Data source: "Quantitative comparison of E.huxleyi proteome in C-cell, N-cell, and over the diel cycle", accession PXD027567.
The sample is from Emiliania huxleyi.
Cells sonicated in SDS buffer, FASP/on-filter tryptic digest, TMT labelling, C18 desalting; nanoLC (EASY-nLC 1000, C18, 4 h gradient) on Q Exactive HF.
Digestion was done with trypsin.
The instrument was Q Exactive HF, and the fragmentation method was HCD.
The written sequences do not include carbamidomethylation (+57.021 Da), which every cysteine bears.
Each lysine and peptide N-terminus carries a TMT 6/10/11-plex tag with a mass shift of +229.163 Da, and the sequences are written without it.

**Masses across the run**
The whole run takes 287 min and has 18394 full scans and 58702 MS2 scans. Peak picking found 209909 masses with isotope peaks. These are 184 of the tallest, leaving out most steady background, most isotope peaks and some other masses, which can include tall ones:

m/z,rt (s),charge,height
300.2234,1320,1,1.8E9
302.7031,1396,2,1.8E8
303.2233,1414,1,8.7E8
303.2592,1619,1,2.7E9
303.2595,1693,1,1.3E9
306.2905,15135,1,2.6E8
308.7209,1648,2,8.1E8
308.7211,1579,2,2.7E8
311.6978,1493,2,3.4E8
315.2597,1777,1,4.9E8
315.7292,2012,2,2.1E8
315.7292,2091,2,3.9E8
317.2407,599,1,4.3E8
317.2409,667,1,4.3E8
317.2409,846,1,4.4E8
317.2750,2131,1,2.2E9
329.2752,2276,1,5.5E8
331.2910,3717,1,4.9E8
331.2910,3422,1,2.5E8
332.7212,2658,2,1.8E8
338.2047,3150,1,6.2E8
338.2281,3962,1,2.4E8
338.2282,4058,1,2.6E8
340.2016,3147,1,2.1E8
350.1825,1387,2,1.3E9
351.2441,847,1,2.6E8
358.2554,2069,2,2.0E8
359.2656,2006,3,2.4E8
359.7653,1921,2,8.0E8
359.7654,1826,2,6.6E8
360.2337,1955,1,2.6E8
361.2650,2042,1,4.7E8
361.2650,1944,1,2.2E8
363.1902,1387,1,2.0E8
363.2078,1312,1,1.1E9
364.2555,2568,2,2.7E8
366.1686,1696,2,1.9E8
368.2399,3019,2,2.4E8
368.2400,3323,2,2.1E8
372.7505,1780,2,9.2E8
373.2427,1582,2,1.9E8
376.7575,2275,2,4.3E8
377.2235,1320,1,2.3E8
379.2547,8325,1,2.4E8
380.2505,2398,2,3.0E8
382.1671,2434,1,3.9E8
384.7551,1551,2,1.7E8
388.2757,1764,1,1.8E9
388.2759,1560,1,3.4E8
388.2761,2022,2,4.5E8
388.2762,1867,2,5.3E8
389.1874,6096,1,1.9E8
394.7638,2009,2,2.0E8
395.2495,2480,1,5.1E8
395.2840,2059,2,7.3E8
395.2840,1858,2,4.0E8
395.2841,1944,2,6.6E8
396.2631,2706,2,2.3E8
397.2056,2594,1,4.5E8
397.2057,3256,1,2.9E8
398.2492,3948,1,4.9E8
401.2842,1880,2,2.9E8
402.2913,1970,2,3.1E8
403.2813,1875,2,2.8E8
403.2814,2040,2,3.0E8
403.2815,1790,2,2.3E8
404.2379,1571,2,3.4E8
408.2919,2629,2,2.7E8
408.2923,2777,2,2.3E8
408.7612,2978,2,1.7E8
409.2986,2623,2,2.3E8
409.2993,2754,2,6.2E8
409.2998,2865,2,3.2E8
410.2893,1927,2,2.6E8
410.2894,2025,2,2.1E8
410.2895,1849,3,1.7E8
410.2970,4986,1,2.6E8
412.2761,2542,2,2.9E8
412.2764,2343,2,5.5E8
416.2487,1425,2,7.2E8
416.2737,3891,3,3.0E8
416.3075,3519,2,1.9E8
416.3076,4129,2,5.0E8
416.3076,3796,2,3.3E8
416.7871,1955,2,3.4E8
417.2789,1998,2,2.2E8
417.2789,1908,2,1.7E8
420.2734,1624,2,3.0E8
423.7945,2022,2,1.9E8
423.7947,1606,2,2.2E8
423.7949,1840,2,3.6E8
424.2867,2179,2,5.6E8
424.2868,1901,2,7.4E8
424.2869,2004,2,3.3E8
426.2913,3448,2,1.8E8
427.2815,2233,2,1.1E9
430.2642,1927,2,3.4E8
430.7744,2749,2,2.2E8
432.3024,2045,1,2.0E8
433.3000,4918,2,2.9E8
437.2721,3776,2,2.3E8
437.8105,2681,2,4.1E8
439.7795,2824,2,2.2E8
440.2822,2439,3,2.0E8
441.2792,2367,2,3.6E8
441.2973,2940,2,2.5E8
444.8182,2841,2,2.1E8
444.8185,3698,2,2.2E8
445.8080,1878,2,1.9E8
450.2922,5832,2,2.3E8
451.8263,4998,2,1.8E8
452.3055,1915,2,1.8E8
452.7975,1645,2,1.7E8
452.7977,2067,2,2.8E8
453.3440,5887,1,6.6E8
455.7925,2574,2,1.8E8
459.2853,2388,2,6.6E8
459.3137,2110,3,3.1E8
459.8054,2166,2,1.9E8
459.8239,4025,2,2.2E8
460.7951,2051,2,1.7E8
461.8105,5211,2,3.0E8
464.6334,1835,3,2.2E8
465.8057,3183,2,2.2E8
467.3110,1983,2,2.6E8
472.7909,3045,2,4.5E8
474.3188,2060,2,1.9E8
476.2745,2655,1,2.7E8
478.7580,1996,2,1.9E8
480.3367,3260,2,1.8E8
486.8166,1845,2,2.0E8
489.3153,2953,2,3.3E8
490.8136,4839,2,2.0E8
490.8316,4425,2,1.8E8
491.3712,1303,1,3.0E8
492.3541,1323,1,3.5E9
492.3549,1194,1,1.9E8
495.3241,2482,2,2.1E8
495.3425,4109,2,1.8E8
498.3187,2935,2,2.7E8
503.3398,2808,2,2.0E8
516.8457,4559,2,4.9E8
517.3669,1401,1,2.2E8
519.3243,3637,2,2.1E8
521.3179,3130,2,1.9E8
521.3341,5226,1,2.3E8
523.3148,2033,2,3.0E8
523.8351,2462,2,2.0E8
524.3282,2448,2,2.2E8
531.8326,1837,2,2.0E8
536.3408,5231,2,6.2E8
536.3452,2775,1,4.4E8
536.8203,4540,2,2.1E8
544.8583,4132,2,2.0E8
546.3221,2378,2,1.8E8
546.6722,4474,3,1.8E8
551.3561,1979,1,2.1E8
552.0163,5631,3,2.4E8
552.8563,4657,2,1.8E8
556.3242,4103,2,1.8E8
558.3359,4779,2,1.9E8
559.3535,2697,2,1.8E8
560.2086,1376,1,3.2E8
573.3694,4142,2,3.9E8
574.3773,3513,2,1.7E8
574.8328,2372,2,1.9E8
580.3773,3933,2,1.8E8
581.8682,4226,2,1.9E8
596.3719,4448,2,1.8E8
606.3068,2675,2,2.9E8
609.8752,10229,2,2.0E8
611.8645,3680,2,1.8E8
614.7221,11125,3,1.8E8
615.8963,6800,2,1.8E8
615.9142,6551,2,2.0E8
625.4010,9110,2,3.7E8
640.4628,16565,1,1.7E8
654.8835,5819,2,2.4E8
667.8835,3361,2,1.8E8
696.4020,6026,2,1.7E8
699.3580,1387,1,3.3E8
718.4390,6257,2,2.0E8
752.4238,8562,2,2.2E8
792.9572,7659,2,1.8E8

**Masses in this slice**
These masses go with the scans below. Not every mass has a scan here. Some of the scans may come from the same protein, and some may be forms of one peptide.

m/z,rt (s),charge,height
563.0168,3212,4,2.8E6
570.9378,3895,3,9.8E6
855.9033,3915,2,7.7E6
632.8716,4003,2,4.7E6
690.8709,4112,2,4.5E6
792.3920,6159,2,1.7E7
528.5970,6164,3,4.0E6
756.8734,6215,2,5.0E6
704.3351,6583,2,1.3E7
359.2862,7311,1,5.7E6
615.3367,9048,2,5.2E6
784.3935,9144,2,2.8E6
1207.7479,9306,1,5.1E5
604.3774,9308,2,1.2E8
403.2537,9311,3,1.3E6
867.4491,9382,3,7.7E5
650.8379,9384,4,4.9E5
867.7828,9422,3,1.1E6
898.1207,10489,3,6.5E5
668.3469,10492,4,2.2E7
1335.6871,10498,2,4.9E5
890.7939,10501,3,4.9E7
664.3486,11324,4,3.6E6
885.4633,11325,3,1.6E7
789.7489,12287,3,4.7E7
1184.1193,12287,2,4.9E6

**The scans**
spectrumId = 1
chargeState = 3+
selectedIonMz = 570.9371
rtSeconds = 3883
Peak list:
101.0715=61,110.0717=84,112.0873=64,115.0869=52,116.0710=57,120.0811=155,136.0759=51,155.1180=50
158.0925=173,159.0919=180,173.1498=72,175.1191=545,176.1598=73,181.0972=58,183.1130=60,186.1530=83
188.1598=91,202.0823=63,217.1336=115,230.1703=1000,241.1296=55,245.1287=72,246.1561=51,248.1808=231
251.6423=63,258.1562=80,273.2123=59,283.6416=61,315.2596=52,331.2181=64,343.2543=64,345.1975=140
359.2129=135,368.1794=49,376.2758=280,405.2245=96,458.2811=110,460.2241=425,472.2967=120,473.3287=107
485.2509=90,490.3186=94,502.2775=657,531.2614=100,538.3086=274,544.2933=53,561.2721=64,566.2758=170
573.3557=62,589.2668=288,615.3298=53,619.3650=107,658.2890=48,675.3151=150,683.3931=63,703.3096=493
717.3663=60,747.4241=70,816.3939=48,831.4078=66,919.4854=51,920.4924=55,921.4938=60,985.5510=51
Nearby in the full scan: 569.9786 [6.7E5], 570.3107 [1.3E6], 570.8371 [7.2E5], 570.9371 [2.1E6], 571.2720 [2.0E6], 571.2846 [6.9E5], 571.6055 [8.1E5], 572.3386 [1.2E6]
Suggested sequence: DDENINSQPFM[Oxidation]R
Probability correct: 99%
Annotation:
175.1191: y1
566.2758: y4
283.6416: y4++
345.1975: b1
460.2241: b2
589.2668: b3
703.3096: b4
816.3939: b5
158.0925: y1-NH3
258.1562: y2-CH4SO
405.2245: y3-CH4SO
502.2775: y4-CH4SO
251.6423: y4-CH4SO++
717.3663: y6-CH4SO
831.4078: y7-CH4SO
561.2721: a3
675.3151: a4
101.0715: Q immonium
112.0873: R-NH3 immonium
120.0811: F immonium
230.1703: intact tag

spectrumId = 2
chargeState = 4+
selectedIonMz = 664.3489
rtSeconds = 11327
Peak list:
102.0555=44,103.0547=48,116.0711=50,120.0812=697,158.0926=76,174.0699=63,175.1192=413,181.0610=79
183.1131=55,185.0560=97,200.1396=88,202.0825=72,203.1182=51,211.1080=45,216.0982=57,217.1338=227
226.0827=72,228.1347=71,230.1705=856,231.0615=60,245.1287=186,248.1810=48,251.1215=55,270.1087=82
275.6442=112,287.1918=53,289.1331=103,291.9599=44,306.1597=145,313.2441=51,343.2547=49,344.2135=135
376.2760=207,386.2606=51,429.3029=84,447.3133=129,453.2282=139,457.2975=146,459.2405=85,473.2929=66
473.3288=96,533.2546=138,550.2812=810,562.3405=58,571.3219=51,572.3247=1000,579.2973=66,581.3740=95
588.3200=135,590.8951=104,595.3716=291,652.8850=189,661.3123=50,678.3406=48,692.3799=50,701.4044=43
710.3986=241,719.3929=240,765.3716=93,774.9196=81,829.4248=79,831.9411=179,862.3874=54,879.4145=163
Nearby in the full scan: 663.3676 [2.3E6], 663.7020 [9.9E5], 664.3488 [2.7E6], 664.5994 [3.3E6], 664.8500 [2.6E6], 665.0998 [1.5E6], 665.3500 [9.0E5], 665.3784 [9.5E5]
Suggested sequence: GGLDFLKDDENINSQPFMR
Probability correct: 99%
Annotation:
175.1192: y1
306.1597: y2
453.2282: y3
550.2812: y4
275.6442: y4++
678.3406: y5
765.3716: y6
879.4145: y7
287.1918: b1
344.2135: b2
457.2975: b3
572.3247: b4
719.3929: b5
595.3716: b7++
652.8850: b8++
710.3986: b9++
774.9196: b10++
831.9411: b11++
158.0926: y1-NH3
289.1331: y2-NH3
533.2546: y4-NH3
661.3123: y5-NH3
862.3874: y7-NH3
429.3029: a3
200.1396: int(NI-CO)
202.0825: int(NS)
216.0982: int(SQ)
217.1338: int(PF-CO)
228.1347: int(NI)
231.0615: int(DD)
245.1287: int(PF)
473.2929: int(KD)
588.3200: int(KDD)
701.4044: int(LKDD)
102.0555: E immonium
120.0812: F immonium
230.1705: intact tag

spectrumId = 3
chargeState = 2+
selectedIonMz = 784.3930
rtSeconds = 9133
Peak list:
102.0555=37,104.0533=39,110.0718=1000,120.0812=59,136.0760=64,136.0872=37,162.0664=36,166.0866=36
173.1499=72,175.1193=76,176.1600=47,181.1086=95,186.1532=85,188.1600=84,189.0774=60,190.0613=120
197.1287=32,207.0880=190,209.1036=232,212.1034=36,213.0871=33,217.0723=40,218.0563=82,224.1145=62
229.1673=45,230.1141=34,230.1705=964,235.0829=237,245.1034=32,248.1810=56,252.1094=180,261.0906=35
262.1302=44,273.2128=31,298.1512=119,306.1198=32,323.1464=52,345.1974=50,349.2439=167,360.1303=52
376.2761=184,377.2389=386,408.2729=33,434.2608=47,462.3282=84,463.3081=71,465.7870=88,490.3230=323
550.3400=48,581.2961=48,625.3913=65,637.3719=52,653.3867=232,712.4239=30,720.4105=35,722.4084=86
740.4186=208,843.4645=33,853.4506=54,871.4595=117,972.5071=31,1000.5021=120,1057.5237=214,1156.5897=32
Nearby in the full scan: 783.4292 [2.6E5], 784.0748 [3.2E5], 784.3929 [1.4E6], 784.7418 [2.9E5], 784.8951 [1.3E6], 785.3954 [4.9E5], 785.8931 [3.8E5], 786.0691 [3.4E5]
Suggested sequence: FLYSMEGVNHAA
Probability correct: 99%
Annotation:
298.1512: y3
377.2389: b1
490.3230: b2
653.3867: b3
740.4186: b4
871.4595: b5
1000.5021: b6
1057.5237: b7
1156.5897: b8
722.4084: b4-H2O
853.4506: b5-H2O
349.2439: a1
462.3282: a2
625.3913: a3
712.4239: a4
843.4645: a5
972.5071: a6
181.1086: int(HA-CO)
209.1036: int(HA)
224.1145: int(NH-CO)
252.1094: int(NH)
261.0906: int(ME)
323.1464: int(NHA)
102.0555: E immonium
104.0533: M immonium
110.0718: H immonium
120.0812: F immonium
136.0760: Y immonium
230.1705: intact tag

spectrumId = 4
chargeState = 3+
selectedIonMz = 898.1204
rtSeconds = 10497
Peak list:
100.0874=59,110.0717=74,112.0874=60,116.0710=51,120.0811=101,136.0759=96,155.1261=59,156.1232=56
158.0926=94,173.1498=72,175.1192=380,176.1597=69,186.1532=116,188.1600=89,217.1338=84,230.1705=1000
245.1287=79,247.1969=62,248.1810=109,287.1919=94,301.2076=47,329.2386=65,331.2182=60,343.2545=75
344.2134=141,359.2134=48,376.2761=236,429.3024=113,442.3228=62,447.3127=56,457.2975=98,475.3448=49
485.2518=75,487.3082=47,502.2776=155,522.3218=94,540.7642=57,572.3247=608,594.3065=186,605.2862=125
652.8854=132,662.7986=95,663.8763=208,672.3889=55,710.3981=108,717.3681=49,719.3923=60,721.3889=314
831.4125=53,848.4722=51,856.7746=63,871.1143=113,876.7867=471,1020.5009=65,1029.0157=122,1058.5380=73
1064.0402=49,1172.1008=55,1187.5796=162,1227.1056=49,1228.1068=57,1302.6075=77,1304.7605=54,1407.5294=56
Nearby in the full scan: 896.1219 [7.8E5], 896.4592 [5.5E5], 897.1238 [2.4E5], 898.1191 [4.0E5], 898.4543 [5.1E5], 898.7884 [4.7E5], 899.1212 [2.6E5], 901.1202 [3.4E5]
Relative to scan 2, the neutral mass is about 37.97 Da heavier. Recurring here: that scan's b1, b2, b3, b4, b5, b8++, b9++ and y1.
Suggested sequence: GGLDFLKDDENINSQPFM[Oxidation]R with a sodium ion in place of a proton (+21.982 Da); the site is not settled
Probability correct: 85%
Annotation:
175.1192: y1
287.1919: b1
344.2134: b2
457.2975: b3
572.3247: b4
719.3923: b5
1304.7605: b8
652.8854: b8++
710.3981: b9++
1064.0402: b15++
158.0926: y1-NH3
502.2776: y4-CH4SO
717.3681: y6-CH4SO
831.4125: y7-CH4SO
1058.5380: y9-CH4SO
429.3024: a3
876.7867: precursor-CH4SO+++
112.0874: R-NH3 immonium
120.0811: F immonium
230.1705: intact tag

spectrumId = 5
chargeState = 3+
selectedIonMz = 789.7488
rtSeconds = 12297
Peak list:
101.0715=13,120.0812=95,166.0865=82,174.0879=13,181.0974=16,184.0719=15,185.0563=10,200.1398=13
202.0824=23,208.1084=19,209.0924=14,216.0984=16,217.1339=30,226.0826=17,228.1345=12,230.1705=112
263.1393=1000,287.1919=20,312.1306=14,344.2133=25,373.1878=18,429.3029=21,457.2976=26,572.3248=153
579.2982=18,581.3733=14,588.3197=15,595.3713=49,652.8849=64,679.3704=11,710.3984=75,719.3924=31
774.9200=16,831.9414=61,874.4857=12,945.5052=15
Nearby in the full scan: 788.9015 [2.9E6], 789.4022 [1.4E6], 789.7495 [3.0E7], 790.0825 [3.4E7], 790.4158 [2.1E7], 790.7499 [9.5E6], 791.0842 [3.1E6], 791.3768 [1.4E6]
Relative to scan 2, the neutral mass is about 287.14 Da lighter. Recurring here: scan 2's b3, b4, b5, b7++, b8++, b9++, b10++ and b11++. Moved by the same mass: scan 2's y3 to 166.0865 (y1 here), y4 to 263.1393 (y2 here).
Suggested sequence: GGLDFLKDDENINSQPF
Probability correct: 99%
Annotation:
166.0865: y1
263.1393: y2
287.1919: b1
344.2133: b2
457.2976: b3
572.3248: b4
719.3924: b5
595.3713: b7++
652.8849: b8++
710.3984: b9++
774.9200: b10++
831.9414: b11++
945.5052: b13++
373.1878: y3-H2O
429.3029: a3
174.0879: int(NS-CO)
184.0719: int(NS-H2O)
200.1398: int(NI-CO)
202.0824: int(NS)
216.0984: int(SQ)
228.1345: int(NI)
588.3197: int(KDD)
101.0715: Q immonium
120.0812: F immonium
230.1705: intact tag

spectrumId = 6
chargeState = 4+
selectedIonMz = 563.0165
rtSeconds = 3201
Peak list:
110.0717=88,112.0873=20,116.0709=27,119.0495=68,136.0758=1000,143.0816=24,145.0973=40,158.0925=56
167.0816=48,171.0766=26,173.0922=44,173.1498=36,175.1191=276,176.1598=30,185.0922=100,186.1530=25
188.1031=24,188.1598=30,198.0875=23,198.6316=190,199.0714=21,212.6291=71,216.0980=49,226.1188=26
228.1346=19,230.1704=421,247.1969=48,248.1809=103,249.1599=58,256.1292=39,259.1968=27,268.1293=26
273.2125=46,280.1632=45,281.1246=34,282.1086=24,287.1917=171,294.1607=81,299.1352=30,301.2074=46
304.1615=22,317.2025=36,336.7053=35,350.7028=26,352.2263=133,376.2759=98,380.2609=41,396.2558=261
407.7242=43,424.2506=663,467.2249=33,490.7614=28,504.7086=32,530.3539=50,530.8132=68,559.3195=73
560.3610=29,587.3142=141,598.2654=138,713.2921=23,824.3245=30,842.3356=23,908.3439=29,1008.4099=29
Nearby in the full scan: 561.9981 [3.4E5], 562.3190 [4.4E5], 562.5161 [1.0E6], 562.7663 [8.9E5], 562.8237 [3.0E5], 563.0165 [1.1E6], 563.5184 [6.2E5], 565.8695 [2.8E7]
Suggested sequence: GHYLNTTAATM[Oxidation]EDMYER at M+1
Probability correct: 90%
Annotation:
175.1191: y1
304.1615: y2
467.2249: y3
598.2654: y4
713.2921: y5
842.3356: y6
287.1917: b1
424.2506: b2
212.6291: b2++
587.3142: b3
294.1607: b3++
350.7028: b4++
407.7242: b5++
158.0925: y1-NH3
824.3245: y6-H2O
259.1968: a1
396.2558: a2
559.3195: a3
143.0816: int(AA)
145.0973: int(TA-CO)
173.0922: int(TA)
188.1031: int(NT-CO)
198.0875: int(NT-H2O)
216.0980: int(NT)
228.1346: int(LN)
110.0717: H immonium
112.0873: R-NH3 immonium
136.0758: Y immonium
230.1704: intact tag

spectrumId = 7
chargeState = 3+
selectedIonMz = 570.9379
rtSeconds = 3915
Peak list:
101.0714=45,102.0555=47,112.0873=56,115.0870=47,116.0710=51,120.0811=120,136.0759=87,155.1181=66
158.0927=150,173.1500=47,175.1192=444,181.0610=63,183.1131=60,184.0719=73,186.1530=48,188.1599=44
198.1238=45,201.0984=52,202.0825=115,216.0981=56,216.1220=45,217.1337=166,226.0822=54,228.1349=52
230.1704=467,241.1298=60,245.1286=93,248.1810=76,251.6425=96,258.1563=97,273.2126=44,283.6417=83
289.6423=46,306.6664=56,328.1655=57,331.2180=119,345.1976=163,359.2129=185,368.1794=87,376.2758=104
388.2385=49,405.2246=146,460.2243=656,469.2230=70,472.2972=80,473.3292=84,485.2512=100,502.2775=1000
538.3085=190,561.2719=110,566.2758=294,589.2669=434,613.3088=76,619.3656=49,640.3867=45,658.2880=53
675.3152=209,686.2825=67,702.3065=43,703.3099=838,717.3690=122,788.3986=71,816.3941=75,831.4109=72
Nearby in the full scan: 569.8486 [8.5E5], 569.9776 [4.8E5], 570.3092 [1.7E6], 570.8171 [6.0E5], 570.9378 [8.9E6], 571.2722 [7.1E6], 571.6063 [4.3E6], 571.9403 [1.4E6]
Same precursor as scan 1. Recurring here: scan 1's b1, b2, b3, b4, b5, y1, y4 and y4++.
Suggested sequence: DDENINSQPFM[Oxidation]R
Probability correct: 99%
Annotation:
175.1192: y1
469.2230: y3
566.2758: y4
283.6417: y4++
345.1976: b1
460.2243: b2
589.2669: b3
703.3099: b4
816.3941: b5
158.0927: y1-NH3
258.1563: y2-CH4SO
405.2246: y3-CH4SO
502.2775: y4-CH4SO
251.6425: y4-CH4SO++
717.3690: y6-CH4SO
831.4109: y7-CH4SO
686.2825: b4-NH3
561.2719: a3
675.3152: a4
788.3986: a5
101.0714: Q immonium
102.0555: E immonium
112.0873: R-NH3 immonium
120.0811: F immonium
230.1704: intact tag

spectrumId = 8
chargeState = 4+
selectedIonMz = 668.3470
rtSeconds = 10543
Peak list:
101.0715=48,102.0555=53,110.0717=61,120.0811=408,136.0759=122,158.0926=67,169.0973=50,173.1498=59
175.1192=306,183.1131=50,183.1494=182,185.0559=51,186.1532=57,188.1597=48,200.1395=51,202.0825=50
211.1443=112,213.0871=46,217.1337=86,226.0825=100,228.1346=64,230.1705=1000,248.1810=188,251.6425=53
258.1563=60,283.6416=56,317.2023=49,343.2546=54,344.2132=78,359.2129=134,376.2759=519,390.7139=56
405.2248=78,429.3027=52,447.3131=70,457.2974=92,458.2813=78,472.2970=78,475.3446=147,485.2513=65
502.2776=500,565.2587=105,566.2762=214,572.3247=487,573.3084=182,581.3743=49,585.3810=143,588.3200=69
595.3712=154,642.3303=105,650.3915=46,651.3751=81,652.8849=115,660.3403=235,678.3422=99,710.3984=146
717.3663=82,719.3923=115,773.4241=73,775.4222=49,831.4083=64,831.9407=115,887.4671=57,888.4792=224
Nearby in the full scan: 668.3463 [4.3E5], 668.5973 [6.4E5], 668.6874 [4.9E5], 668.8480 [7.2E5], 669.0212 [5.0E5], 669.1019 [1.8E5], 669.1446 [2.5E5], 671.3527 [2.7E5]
Compared with scan 2, the neutral mass is about 15.99 Da heavier. The peaks in common include that scan's b3, b4, b5, b7++, b8++, b9++, b11++ and y1. Shifted by that mass, divided by the ion's charge: scan 2's y4 to 566.2762, y4++ to 283.6416.
Suggested sequence: GGLDFLKDDENINSQPFM[Oxidation]R
Probability correct: 99%
Annotation:
175.1192: y1
566.2762: y4
283.6416: y4++
344.2132: b2
457.2974: b3
572.3247: b4
719.3923: b5
595.3712: b7++
652.8849: b8++
710.3984: b9++
831.9407: b11++
888.4792: b12++
158.0926: y1-NH3
258.1563: y2-CH4SO
405.2248: y3-CH4SO
502.2776: y4-CH4SO
251.6425: y4-CH4SO++
717.3663: y6-CH4SO
831.4083: y7-CH4SO
429.3027: a3
588.3200: int(KDD)
101.0715: Q immonium
102.0555: E immonium
120.0811: F immonium
230.1705: intact tag

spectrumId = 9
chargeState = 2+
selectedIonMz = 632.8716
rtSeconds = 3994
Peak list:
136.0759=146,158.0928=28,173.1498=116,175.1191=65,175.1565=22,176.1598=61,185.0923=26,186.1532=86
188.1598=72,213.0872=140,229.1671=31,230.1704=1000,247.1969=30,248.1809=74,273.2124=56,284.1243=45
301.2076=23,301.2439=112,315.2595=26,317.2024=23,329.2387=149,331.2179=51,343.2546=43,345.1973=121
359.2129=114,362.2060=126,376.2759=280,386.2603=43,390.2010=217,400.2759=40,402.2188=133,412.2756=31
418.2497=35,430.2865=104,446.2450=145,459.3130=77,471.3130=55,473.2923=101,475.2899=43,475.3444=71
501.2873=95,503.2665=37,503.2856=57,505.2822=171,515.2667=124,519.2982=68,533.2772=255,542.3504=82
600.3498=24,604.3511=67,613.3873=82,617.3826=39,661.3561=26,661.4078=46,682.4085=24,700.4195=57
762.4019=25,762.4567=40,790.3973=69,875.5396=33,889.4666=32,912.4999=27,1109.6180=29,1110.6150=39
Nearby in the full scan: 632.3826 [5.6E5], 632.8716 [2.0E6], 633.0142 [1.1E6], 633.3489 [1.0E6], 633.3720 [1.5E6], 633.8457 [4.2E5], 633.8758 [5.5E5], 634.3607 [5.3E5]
Suggested sequence: CLTGEVK
Probability correct: 99%
Annotation:
376.2759: y1
475.3444: y2
661.4078: y4
762.4567: y5
875.5396: y6
390.2010: b1
503.2856: b2
661.3561: b4
790.3973: b5
889.4666: b6
362.2060: a1
475.2899: a2
762.4019: a5
230.1704: intact tag

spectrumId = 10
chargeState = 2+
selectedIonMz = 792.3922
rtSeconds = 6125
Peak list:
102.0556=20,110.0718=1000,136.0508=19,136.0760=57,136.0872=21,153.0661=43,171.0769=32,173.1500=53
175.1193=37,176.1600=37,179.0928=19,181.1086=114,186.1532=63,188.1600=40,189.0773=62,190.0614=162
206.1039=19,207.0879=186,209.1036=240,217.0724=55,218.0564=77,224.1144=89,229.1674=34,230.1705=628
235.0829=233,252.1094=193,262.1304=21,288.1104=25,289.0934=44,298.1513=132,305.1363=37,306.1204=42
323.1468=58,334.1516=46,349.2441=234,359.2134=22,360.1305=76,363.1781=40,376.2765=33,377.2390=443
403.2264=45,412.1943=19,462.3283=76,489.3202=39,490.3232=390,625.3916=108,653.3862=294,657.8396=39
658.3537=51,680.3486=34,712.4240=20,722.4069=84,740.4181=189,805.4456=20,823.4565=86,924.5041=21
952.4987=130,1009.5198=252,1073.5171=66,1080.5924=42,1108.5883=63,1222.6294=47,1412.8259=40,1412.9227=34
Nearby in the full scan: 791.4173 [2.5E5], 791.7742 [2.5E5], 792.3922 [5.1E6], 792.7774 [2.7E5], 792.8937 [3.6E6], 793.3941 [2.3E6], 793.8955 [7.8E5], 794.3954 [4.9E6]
Relative to scan 3, this peptide measures about 16.00 Da heavier. The peaks in common include scan 3's b1, b2, b3, b4 and y3. Moved by the same mass: that scan's b7 to 1073.5171.
Suggested sequence: FLYSM[Oxidation]EGVNHAA
Probability correct: 99%
Annotation:
298.1513: y3
412.1943: y4
377.2390: b1
490.3232: b2
653.3862: b3
740.4181: b4
1073.5171: b7
722.4069: b4-H2O
823.4565: b5-CH4SO
952.4987: b6-CH4SO
1009.5198: b7-CH4SO
1108.5883: b8-CH4SO
1222.6294: b9-CH4SO
349.2441: a1
462.3283: a2
625.3916: a3
712.4240: a4
181.1086: int(HA-CO)
209.1036: int(HA)
224.1144: int(NH-CO)
252.1094: int(NH)
323.1468: int(NHA)
102.0556: E immonium
110.0718: H immonium
136.0760: Y immonium
230.1705: intact tag

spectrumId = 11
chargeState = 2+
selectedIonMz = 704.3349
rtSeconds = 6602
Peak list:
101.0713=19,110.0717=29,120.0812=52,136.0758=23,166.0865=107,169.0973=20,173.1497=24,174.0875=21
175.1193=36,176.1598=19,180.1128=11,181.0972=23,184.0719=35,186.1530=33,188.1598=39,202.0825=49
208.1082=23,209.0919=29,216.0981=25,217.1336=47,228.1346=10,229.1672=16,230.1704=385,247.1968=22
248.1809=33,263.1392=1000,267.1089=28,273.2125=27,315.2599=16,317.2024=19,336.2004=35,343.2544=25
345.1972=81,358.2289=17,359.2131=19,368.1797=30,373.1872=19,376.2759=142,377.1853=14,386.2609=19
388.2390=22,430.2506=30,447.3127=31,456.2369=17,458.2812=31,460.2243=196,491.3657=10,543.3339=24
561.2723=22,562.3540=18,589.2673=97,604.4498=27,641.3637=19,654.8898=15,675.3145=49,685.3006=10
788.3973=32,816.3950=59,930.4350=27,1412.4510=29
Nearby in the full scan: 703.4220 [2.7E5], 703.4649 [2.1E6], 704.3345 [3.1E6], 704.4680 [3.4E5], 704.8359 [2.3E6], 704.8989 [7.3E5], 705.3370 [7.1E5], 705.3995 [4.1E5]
Against scan 1, this peptide measures about 303.13 Da lighter. Shared peaks include scan 1's b1, b2, b3 and b5. Moved by the same mass: that scan's y4 to 263.1392 (y2 here).
Suggested sequence: DDENINSQPF
Probability correct: 99%
Annotation:
166.0865: y1
263.1392: y2
345.1972: b1
460.2243: b2
589.2673: b3
816.3950: b5
930.4350: b6
373.1872: y3-H2O
685.3006: b4-H2O
317.2024: a1
561.2723: a3
788.3973: a5
174.0875: int(NS-CO)
184.0719: int(NS-H2O)
202.0825: int(NS)
216.0981: int(SQ)
228.1346: int(NI)
101.0713: Q immonium
120.0812: F immonium
230.1704: intact tag

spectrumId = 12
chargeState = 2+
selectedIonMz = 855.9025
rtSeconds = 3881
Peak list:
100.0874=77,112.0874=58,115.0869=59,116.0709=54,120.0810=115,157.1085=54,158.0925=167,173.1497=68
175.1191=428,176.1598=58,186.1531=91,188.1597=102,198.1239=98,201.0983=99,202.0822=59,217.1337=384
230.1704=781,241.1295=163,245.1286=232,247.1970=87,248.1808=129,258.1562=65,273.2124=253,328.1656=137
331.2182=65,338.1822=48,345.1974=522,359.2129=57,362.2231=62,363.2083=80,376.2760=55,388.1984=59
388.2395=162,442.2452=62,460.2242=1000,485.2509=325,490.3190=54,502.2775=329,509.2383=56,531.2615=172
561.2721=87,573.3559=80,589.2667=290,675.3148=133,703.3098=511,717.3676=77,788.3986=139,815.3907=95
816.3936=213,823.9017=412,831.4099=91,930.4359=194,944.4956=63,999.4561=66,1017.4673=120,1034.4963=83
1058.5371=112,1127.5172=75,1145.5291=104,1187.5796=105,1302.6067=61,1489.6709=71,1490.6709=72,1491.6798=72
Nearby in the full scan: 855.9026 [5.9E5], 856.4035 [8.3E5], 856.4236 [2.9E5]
The same neutral mass as scan 1, in a different charge state and at about the same time. The peaks in common include scan 1's b1, b2, b3, b4, b5 and y1.
Suggested sequence: DDENINSQPFM[Oxidation]R
Probability correct: 99%
Annotation:
175.1191: y1
345.1974: b1
460.2242: b2
589.2667: b3
703.3098: b4
816.3936: b5
930.4359: b6
1017.4673: b7
1145.5291: b8
157.1085: y1-H2O
158.0925: y1-NH3
258.1562: y2-CH4SO
502.2775: y4-CH4SO
717.3676: y6-CH4SO
831.4099: y7-CH4SO
944.4956: y8-CH4SO
1058.5371: y9-CH4SO
1187.5796: y10-CH4SO
1302.6067: y11-CH4SO
999.4561: b7-H2O
1127.5172: b8-H2O
561.2721: a3
675.3148: a4
788.3986: a5
823.9017: precursor-CH4SO++
112.0874: R-NH3 immonium
120.0810: F immonium
230.1704: intact tag

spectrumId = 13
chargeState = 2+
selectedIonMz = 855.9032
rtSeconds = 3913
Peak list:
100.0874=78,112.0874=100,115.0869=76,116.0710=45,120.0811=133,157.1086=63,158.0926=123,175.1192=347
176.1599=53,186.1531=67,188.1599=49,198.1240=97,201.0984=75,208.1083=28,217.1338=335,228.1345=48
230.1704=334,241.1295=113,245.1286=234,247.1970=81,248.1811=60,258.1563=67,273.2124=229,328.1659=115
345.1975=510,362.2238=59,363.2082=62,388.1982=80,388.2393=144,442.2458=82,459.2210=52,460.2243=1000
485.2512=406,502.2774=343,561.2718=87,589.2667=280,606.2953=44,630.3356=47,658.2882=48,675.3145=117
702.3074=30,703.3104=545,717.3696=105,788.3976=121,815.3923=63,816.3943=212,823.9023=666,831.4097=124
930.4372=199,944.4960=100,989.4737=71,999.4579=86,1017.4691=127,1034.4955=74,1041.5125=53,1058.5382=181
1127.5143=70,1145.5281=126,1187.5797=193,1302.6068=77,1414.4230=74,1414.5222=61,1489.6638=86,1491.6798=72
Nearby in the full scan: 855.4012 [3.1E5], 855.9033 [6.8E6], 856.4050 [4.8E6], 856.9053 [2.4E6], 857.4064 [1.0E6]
The same neutral mass as scan 7, at another charge and at about the same time. Recurring here: that scan's b1, b2, b3, b4, b5 and y1.
Suggested sequence: DDENINSQPFM[Oxidation]R
Probability correct: 99%
Annotation:
175.1192: y1
345.1975: b1
460.2243: b2
589.2667: b3
703.3104: b4
816.3943: b5
930.4372: b6
1017.4691: b7
1145.5281: b8
157.1086: y1-H2O
158.0926: y1-NH3
258.1563: y2-CH4SO
502.2774: y4-CH4SO
630.3356: y5-CH4SO
717.3696: y6-CH4SO
831.4097: y7-CH4SO
944.4960: y8-CH4SO
1058.5382: y9-CH4SO
1187.5797: y10-CH4SO
1302.6068: y11-CH4SO
999.4579: b7-H2O
1127.5143: b8-H2O
561.2718: a3
675.3145: a4
788.3976: a5
989.4737: a7
823.9023: precursor-CH4SO++
112.0874: R-NH3 immonium
120.0811: F immonium
230.1704: intact tag

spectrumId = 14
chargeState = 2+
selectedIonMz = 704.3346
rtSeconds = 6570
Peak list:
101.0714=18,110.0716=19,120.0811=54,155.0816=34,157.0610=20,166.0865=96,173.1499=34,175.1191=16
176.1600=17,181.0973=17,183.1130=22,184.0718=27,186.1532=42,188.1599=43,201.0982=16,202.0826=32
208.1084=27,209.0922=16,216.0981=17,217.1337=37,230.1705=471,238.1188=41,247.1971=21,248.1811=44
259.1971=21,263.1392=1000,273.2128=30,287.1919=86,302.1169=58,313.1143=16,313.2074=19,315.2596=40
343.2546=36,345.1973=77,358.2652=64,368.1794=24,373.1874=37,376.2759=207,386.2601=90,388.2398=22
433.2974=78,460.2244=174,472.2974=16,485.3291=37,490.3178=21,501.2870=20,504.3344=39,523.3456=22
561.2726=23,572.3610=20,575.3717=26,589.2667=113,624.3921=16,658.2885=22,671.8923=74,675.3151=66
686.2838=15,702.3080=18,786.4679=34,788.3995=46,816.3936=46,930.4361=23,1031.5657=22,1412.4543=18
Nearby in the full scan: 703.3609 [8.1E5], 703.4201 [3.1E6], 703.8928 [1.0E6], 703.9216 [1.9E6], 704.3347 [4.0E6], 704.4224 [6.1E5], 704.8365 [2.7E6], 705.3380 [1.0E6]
The same precursor as scan 11. Recurring here: scan 11's b1, b2, b3, b5, b6, y1 and y2.
Suggested sequence: DDENINSQPF
Probability correct: 99%
Annotation:
166.0865: y1
263.1392: y2
345.1973: b1
460.2244: b2
589.2667: b3
816.3936: b5
930.4361: b6
373.1874: y3-H2O
686.2838: b4-NH3
561.2726: a3
788.3995: a5
184.0718: int(NS-H2O)
202.0826: int(NS)
216.0981: int(SQ)
101.0714: Q immonium
120.0811: F immonium
230.1705: intact tag

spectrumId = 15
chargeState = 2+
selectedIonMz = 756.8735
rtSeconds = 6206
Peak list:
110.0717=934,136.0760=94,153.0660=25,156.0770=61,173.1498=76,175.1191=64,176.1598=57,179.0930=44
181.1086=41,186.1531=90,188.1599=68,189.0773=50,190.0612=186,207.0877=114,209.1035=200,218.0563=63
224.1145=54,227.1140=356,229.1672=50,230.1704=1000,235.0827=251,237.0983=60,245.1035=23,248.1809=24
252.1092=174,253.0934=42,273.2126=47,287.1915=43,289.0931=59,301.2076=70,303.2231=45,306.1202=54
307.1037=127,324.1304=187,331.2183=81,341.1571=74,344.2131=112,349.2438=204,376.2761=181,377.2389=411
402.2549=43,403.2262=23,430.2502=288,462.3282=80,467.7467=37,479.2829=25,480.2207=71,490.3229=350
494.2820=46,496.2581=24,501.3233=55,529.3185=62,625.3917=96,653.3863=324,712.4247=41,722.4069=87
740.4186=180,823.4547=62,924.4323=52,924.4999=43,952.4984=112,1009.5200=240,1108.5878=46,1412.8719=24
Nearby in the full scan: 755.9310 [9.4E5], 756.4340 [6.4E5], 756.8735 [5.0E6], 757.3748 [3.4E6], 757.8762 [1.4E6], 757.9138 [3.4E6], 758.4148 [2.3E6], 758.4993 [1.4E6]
Relative to scan 10, the neutral mass is about 71.04 Da lighter. Recurring here: scan 10's b1, b2, b3 and b4. Shifted by that mass: scan 10's y3 to 227.1140 (y2 here), y4 to 341.1571 (y3 here).
Suggested sequence: FLYSM[Oxidation]EGVNHA
Probability correct: 99%
Annotation:
227.1140: y2
341.1571: y3
377.2389: b1
490.3229: b2
653.3863: b3
740.4186: b4
209.1035: y2-H2O
324.1304: y3-NH3
480.2207: y5-NH3
722.4069: b4-H2O
823.4547: b5-CH4SO
952.4984: b6-CH4SO
1009.5200: b7-CH4SO
1108.5878: b8-CH4SO
349.2438: a1
462.3282: a2
625.3917: a3
712.4247: a4
224.1145: int(NH-CO)
252.1092: int(NH)
110.0717: H immonium
136.0760: Y immonium
230.1704: intact tag

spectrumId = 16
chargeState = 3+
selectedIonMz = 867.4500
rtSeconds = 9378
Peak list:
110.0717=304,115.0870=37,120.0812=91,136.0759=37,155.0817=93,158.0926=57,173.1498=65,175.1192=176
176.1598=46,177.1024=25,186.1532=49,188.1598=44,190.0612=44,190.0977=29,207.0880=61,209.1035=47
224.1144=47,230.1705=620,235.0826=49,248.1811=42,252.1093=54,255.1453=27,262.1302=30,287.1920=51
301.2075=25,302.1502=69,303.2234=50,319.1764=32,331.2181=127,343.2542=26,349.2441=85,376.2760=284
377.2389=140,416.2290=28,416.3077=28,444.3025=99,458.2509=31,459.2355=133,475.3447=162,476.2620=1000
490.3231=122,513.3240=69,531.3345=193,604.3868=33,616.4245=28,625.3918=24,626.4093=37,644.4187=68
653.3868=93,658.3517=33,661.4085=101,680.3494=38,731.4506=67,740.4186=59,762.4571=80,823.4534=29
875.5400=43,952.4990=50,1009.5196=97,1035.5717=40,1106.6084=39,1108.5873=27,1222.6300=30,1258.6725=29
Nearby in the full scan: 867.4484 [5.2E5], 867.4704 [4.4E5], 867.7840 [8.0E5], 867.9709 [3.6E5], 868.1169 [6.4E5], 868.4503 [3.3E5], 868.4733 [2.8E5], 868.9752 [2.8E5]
Relative to scan 10, the neutral mass is about 1016.56 Da heavier. The peaks in common include scan 10's b1, b2, b3 and b4.
Suggested sequence: FLYSM[Oxidation]EGVNHAACLTGEVK
Probability correct: 99%
Annotation:
376.2760: y1
475.3447: y2
604.3868: y3
661.4085: y4
762.4571: y5
875.5400: y6
1035.5717: y7
1106.6084: y8
377.2389: b1
490.3231: b2
653.3868: b3
740.4186: b4
823.4534: b5-CH4SO
952.4990: b6-CH4SO
1009.5196: b7-CH4SO
1108.5873: b8-CH4SO
1222.6300: b9-CH4SO
349.2441: a1
625.3918: a3
110.0717: H immonium
120.0812: F immonium
136.0759: Y immonium
230.1705: intact tag
Likely co-fragmented peptide: TLSISPSVEDPGFR, 2+, precursor 867.47. Ions: y1 175.1192, b2 444.3025, y4 476.2620, b3 531.3345, b4 644.4187, b5 731.4506, b10 1258.6725

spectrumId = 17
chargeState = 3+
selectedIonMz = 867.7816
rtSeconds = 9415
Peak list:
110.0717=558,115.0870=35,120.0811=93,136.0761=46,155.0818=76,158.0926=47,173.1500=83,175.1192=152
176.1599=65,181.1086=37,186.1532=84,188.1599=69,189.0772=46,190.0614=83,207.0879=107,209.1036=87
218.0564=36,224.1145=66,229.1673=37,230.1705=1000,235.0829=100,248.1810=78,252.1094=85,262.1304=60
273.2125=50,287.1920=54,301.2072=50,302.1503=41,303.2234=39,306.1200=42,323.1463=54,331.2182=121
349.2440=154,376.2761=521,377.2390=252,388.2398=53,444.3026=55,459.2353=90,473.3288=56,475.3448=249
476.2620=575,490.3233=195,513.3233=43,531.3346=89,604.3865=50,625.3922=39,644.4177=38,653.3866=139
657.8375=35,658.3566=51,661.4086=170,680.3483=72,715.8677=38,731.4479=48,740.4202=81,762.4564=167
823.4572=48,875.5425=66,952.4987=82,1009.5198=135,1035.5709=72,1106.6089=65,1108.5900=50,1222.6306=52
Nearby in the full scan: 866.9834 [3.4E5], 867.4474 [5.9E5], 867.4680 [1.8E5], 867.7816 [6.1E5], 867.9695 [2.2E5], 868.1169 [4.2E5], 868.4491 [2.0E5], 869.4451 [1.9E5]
Suggested sequence: FLYSM[Oxidation]EGVNHAACLTGEVK at M+1
Probability correct: 95%
Annotation:
376.2761: y1
475.3448: y2
604.3865: y3
661.4086: y4
762.4564: y5
875.5425: y6
1035.5709: y7
1106.6089: y8
377.2390: b1
490.3233: b2
653.3866: b3
740.4202: b4
823.4572: b5-CH4SO
952.4987: b6-CH4SO
1009.5198: b7-CH4SO
1108.5900: b8-CH4SO
1222.6306: b9-CH4SO
349.2440: a1
625.3922: a3
323.1463: int(NHA)
110.0717: H immonium
120.0811: F immonium
136.0761: Y immonium
230.1705: intact tag

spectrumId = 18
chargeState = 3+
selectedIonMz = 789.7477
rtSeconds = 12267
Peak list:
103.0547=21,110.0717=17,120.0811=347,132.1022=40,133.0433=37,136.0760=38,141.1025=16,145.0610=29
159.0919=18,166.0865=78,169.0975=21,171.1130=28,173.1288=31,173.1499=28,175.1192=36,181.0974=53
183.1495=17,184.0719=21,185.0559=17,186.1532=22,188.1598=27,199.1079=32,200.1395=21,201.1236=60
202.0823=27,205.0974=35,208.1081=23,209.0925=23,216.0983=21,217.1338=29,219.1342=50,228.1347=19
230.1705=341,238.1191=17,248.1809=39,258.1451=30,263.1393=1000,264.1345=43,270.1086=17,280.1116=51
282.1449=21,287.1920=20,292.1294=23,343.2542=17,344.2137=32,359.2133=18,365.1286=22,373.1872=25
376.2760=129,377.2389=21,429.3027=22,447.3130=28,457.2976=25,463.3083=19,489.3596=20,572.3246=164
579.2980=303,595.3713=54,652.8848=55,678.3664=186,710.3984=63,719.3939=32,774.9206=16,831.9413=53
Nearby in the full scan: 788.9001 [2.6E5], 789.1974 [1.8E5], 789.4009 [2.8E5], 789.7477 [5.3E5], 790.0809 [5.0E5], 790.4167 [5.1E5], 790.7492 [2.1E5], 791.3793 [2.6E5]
The same precursor as scan 5. The peaks in common include scan 5's b5, b7++, b8++, b9++, b10++, b11++, y1 and y2.
Suggested sequence: GGLDFLKDDENINSQPF
Probability correct: 99%
Annotation:
166.0865: y1
263.1393: y2
287.1920: b1
344.2137: b2
457.2976: b3
572.3246: b4
719.3939: b5
595.3713: b7++
652.8848: b8++
710.3984: b9++
774.9206: b10++
831.9413: b11++
373.1872: y3-H2O
429.3027: a3
171.1130: int(GL)
184.0719: int(NS-H2O)
200.1395: int(NI-CO)
202.0823: int(NS)
216.0983: int(SQ)
228.1347: int(NI)
120.0811: F immonium
230.1705: intact tag

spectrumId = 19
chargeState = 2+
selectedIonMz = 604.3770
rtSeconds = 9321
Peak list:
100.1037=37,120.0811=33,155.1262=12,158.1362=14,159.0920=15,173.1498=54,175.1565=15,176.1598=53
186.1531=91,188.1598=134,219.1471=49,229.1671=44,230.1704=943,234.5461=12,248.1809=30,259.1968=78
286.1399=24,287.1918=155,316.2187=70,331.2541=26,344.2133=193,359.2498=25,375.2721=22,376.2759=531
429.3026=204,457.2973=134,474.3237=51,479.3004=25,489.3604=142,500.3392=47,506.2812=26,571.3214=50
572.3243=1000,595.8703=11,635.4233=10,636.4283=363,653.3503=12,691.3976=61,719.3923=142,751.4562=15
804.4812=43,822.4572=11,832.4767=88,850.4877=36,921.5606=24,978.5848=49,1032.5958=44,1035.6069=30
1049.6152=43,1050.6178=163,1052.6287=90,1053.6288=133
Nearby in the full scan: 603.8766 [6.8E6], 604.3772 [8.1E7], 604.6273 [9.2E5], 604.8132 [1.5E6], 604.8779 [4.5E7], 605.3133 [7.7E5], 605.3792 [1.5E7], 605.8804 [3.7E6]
Relative to scan 18, the neutral mass is about 1159.48 Da lighter. The peaks in common include that scan's b1, b2, b3, b4 and b5.
Suggested sequence: GGLDFLK
Probability correct: 99%
Annotation:
376.2759: y1
489.3604: y2
636.4283: y3
751.4562: y4
921.5606: y6
287.1918: b1
344.2133: b2
457.2973: b3
572.3243: b4
719.3923: b5
832.4767: b6
359.2498: y1-NH3
259.1968: a1
316.2187: a2
429.3026: a3
691.3976: a5
804.4812: a6
286.1399: int(GLD)
120.0811: F immonium
230.1704: intact tag

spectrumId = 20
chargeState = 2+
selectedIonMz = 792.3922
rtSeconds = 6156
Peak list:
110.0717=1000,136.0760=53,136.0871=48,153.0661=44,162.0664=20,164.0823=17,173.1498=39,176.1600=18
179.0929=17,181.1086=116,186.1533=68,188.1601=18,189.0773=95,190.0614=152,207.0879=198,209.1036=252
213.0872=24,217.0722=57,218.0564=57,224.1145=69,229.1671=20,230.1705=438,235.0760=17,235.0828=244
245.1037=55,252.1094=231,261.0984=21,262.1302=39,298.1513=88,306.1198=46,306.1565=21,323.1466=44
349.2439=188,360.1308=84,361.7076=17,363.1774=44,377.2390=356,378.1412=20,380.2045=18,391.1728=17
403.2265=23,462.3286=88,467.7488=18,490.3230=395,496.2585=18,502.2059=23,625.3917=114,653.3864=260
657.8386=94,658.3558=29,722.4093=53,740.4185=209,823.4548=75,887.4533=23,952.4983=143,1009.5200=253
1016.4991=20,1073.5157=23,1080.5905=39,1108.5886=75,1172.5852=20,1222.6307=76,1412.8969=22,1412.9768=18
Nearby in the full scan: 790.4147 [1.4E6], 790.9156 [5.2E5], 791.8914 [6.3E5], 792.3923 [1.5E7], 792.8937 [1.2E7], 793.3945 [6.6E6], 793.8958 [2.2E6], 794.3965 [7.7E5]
The same precursor as scan 10. Recurring here: that scan's b1, b2, b3, b4, b7 and y3.
Suggested sequence: FLYSM[Oxidation]EGVNHAA
Probability correct: 99%
Annotation:
298.1513: y3
377.2390: b1
490.3230: b2
653.3864: b3
740.4185: b4
887.4533: b5
1016.4991: b6
1073.5157: b7
1172.5852: b8
722.4093: b4-H2O
823.4548: b5-CH4SO
952.4983: b6-CH4SO
1009.5200: b7-CH4SO
1108.5886: b8-CH4SO
1222.6307: b9-CH4SO
349.2439: a1
462.3286: a2
625.3917: a3
181.1086: int(HA-CO)
209.1036: int(HA)
224.1145: int(NH-CO)
235.0760: int(SM[Oxidation])
252.1094: int(NH)
323.1466: int(NHA)
110.0717: H immonium
136.0760: Y immonium
230.1705: intact tag

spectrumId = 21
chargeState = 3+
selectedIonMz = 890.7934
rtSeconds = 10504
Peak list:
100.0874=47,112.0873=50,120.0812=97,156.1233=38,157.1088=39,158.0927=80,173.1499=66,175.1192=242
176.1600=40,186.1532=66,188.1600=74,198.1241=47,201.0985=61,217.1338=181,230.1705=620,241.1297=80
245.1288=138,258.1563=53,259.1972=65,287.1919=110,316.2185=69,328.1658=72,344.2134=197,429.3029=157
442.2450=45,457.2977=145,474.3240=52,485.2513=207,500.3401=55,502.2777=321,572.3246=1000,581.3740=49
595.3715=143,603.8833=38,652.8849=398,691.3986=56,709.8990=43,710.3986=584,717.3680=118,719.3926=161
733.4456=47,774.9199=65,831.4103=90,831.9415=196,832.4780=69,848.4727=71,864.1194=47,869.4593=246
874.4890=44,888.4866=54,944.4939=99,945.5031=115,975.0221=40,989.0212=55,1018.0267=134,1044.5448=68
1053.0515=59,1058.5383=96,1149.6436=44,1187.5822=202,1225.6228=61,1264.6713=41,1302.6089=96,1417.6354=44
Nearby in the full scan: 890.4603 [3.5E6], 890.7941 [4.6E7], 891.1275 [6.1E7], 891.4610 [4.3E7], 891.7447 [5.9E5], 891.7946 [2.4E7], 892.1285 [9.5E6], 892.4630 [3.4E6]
The same neutral mass as scan 8, in a different charge state. Recurring here: that scan's b4, b5, b7++, b8++, b9++, b11++, b12++ and y1.
Suggested sequence: GGLDFLKDDENINSQPFM[Oxidation]R
Probability correct: 99%
Annotation:
175.1192: y1
287.1919: b1
344.2134: b2
457.2977: b3
572.3246: b4
719.3926: b5
832.4780: b6
595.3715: b7++
652.8849: b8++
710.3986: b9++
774.9199: b10++
831.9415: b11++
888.4866: b12++
945.5031: b13++
989.0212: b14++
1053.0515: b15++
157.1088: y1-H2O
158.0927: y1-NH3
258.1563: y2-CH4SO
502.2777: y4-CH4SO
717.3680: y6-CH4SO
831.4103: y7-CH4SO
944.4939: y8-CH4SO
1058.5383: y9-CH4SO
1187.5822: y10-CH4SO
1302.6089: y11-CH4SO
1417.6354: y12-CH4SO
1044.5448: b15-NH3++
259.1972: a1
316.2185: a2
429.3029: a3
691.3986: a5
869.4593: precursor-CH4SO+++
217.1338: int(PF-CO)
245.1288: int(PF)
733.4456: int(DFLK)
112.0873: R-NH3 immonium
120.0812: F immonium
230.1705: intact tag

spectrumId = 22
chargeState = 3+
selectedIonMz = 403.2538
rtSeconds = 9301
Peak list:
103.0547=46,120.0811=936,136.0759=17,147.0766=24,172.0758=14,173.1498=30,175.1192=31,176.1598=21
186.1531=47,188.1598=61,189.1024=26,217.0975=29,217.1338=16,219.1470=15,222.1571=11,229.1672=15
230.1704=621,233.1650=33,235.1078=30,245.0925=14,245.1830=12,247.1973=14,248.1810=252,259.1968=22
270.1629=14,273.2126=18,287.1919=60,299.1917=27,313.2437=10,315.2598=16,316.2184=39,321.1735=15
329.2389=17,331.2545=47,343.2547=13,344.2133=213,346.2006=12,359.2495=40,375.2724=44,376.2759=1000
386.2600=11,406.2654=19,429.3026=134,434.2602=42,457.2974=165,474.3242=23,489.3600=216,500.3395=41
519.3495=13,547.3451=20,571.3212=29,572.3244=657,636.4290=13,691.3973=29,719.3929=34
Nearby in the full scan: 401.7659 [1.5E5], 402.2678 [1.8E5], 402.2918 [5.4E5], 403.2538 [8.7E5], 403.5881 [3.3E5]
The same neutral mass as scan 19, in a different charge state and at about the same time. Recurring here: scan 19's b1, b2, b3, b4, b5, y1, y2 and y3.
Suggested sequence: GGLDFLK
Probability correct: 98%
Annotation:
376.2759: y1
489.3600: y2
245.1830: y2++
636.4290: y3
287.1919: b1
344.2133: b2
457.2974: b3
572.3244: b4
719.3929: b5
359.2495: y1-NH3
259.1968: a1
316.2184: a2
429.3026: a3
691.3973: a5
120.0811: F immonium
230.1704: intact tag

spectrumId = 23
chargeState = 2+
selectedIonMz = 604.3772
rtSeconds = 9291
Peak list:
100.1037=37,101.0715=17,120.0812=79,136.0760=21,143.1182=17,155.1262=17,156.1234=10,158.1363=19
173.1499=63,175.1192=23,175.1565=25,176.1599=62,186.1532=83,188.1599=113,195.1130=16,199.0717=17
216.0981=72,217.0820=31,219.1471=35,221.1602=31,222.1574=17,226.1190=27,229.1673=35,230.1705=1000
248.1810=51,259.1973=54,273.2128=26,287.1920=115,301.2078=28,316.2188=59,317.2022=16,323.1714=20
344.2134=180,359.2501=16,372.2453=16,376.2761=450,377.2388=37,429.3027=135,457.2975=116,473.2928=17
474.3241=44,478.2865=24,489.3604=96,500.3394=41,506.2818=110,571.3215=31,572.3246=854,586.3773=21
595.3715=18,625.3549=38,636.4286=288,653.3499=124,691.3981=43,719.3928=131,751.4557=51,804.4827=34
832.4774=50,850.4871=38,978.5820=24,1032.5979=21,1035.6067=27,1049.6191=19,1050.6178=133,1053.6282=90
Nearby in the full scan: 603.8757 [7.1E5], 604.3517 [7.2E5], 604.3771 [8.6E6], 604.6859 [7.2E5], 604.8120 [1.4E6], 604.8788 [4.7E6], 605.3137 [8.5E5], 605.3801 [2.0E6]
Same neutral mass as scan 22, at another charge and at about the same time. Recurring here: scan 22's b1, b2, b3, b4, b5, y1, y2 and y3.
Suggested sequence: GGLDFLK
Probability correct: 99%
Annotation:
376.2761: y1
489.3604: y2
636.4286: y3
751.4557: y4
287.1920: b1
344.2134: b2
457.2975: b3
572.3246: b4
719.3928: b5
832.4774: b6
359.2501: y1-NH3
259.1973: a1
316.2188: a2
429.3027: a3
691.3981: a5
804.4827: a6
595.3715: precursor-H2O++
120.0812: F immonium
230.1705: intact tag

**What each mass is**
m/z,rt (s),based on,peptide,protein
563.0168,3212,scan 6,GHYLNTTAATM[Oxidation]EDMYER at M+1,rbcL
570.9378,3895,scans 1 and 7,DDENINSQPFM[Oxidation]R,rbcL
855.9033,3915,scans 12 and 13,DDENINSQPFM[Oxidation]R,rbcL
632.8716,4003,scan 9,CLTGEVK,rbcL
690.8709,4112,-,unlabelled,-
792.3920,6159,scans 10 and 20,FLYSM[Oxidation]EGVNHAA,rbcL
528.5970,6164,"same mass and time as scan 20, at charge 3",FLYSM[Oxidation]EGVNHAA,rbcL
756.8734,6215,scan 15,FLYSM[Oxidation]EGVNHA,rbcL
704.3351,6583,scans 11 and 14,DDENINSQPF,rbcL
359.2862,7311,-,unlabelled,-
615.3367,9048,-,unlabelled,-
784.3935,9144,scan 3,FLYSMEGVNHAA,rbcL
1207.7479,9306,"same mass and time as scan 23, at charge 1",GGLDFLK,rbcL
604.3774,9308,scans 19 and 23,GGLDFLK,rbcL
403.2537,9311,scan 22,GGLDFLK,rbcL
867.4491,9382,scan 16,FLYSM[Oxidation]EGVNHAACLTGEVK,rbcL
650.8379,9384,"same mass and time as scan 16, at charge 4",FLYSM[Oxidation]EGVNHAACLTGEVK,rbcL
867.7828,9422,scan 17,FLYSM[Oxidation]EGVNHAACLTGEVK at M+1,rbcL
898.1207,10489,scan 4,GGLDFLKDDENINSQPFM[Oxidation]R with a sodium ion in place of a proton (+21.982 Da); the site is not settled,rbcL
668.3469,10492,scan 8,GGLDFLKDDENINSQPFM[Oxidation]R,rbcL
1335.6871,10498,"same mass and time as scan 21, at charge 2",GGLDFLKDDENINSQPFM[Oxidation]R,rbcL
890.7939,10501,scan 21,GGLDFLKDDENINSQPFM[Oxidation]R,rbcL
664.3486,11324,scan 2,GGLDFLKDDENINSQPFMR,rbcL
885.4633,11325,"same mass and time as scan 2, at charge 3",GGLDFLKDDENINSQPFMR,rbcL
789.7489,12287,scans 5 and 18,GGLDFLKDDENINSQPF,rbcL
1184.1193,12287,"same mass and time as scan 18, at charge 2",GGLDFLKDDENINSQPF,rbcL

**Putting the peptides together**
- Scans 1, 2, 3, 4, 5, 6, 7, 8, 9, 10, 11, 12, 13, 14, 15, 16, 17, 18, 19, 20, 21, 22 and 23: 10 peptides of Ribulose bisphosphate carboxylase large chain (rbcL, Q4G3F4). These scans cover residues 199-217 and 222-257 of its 488 residues.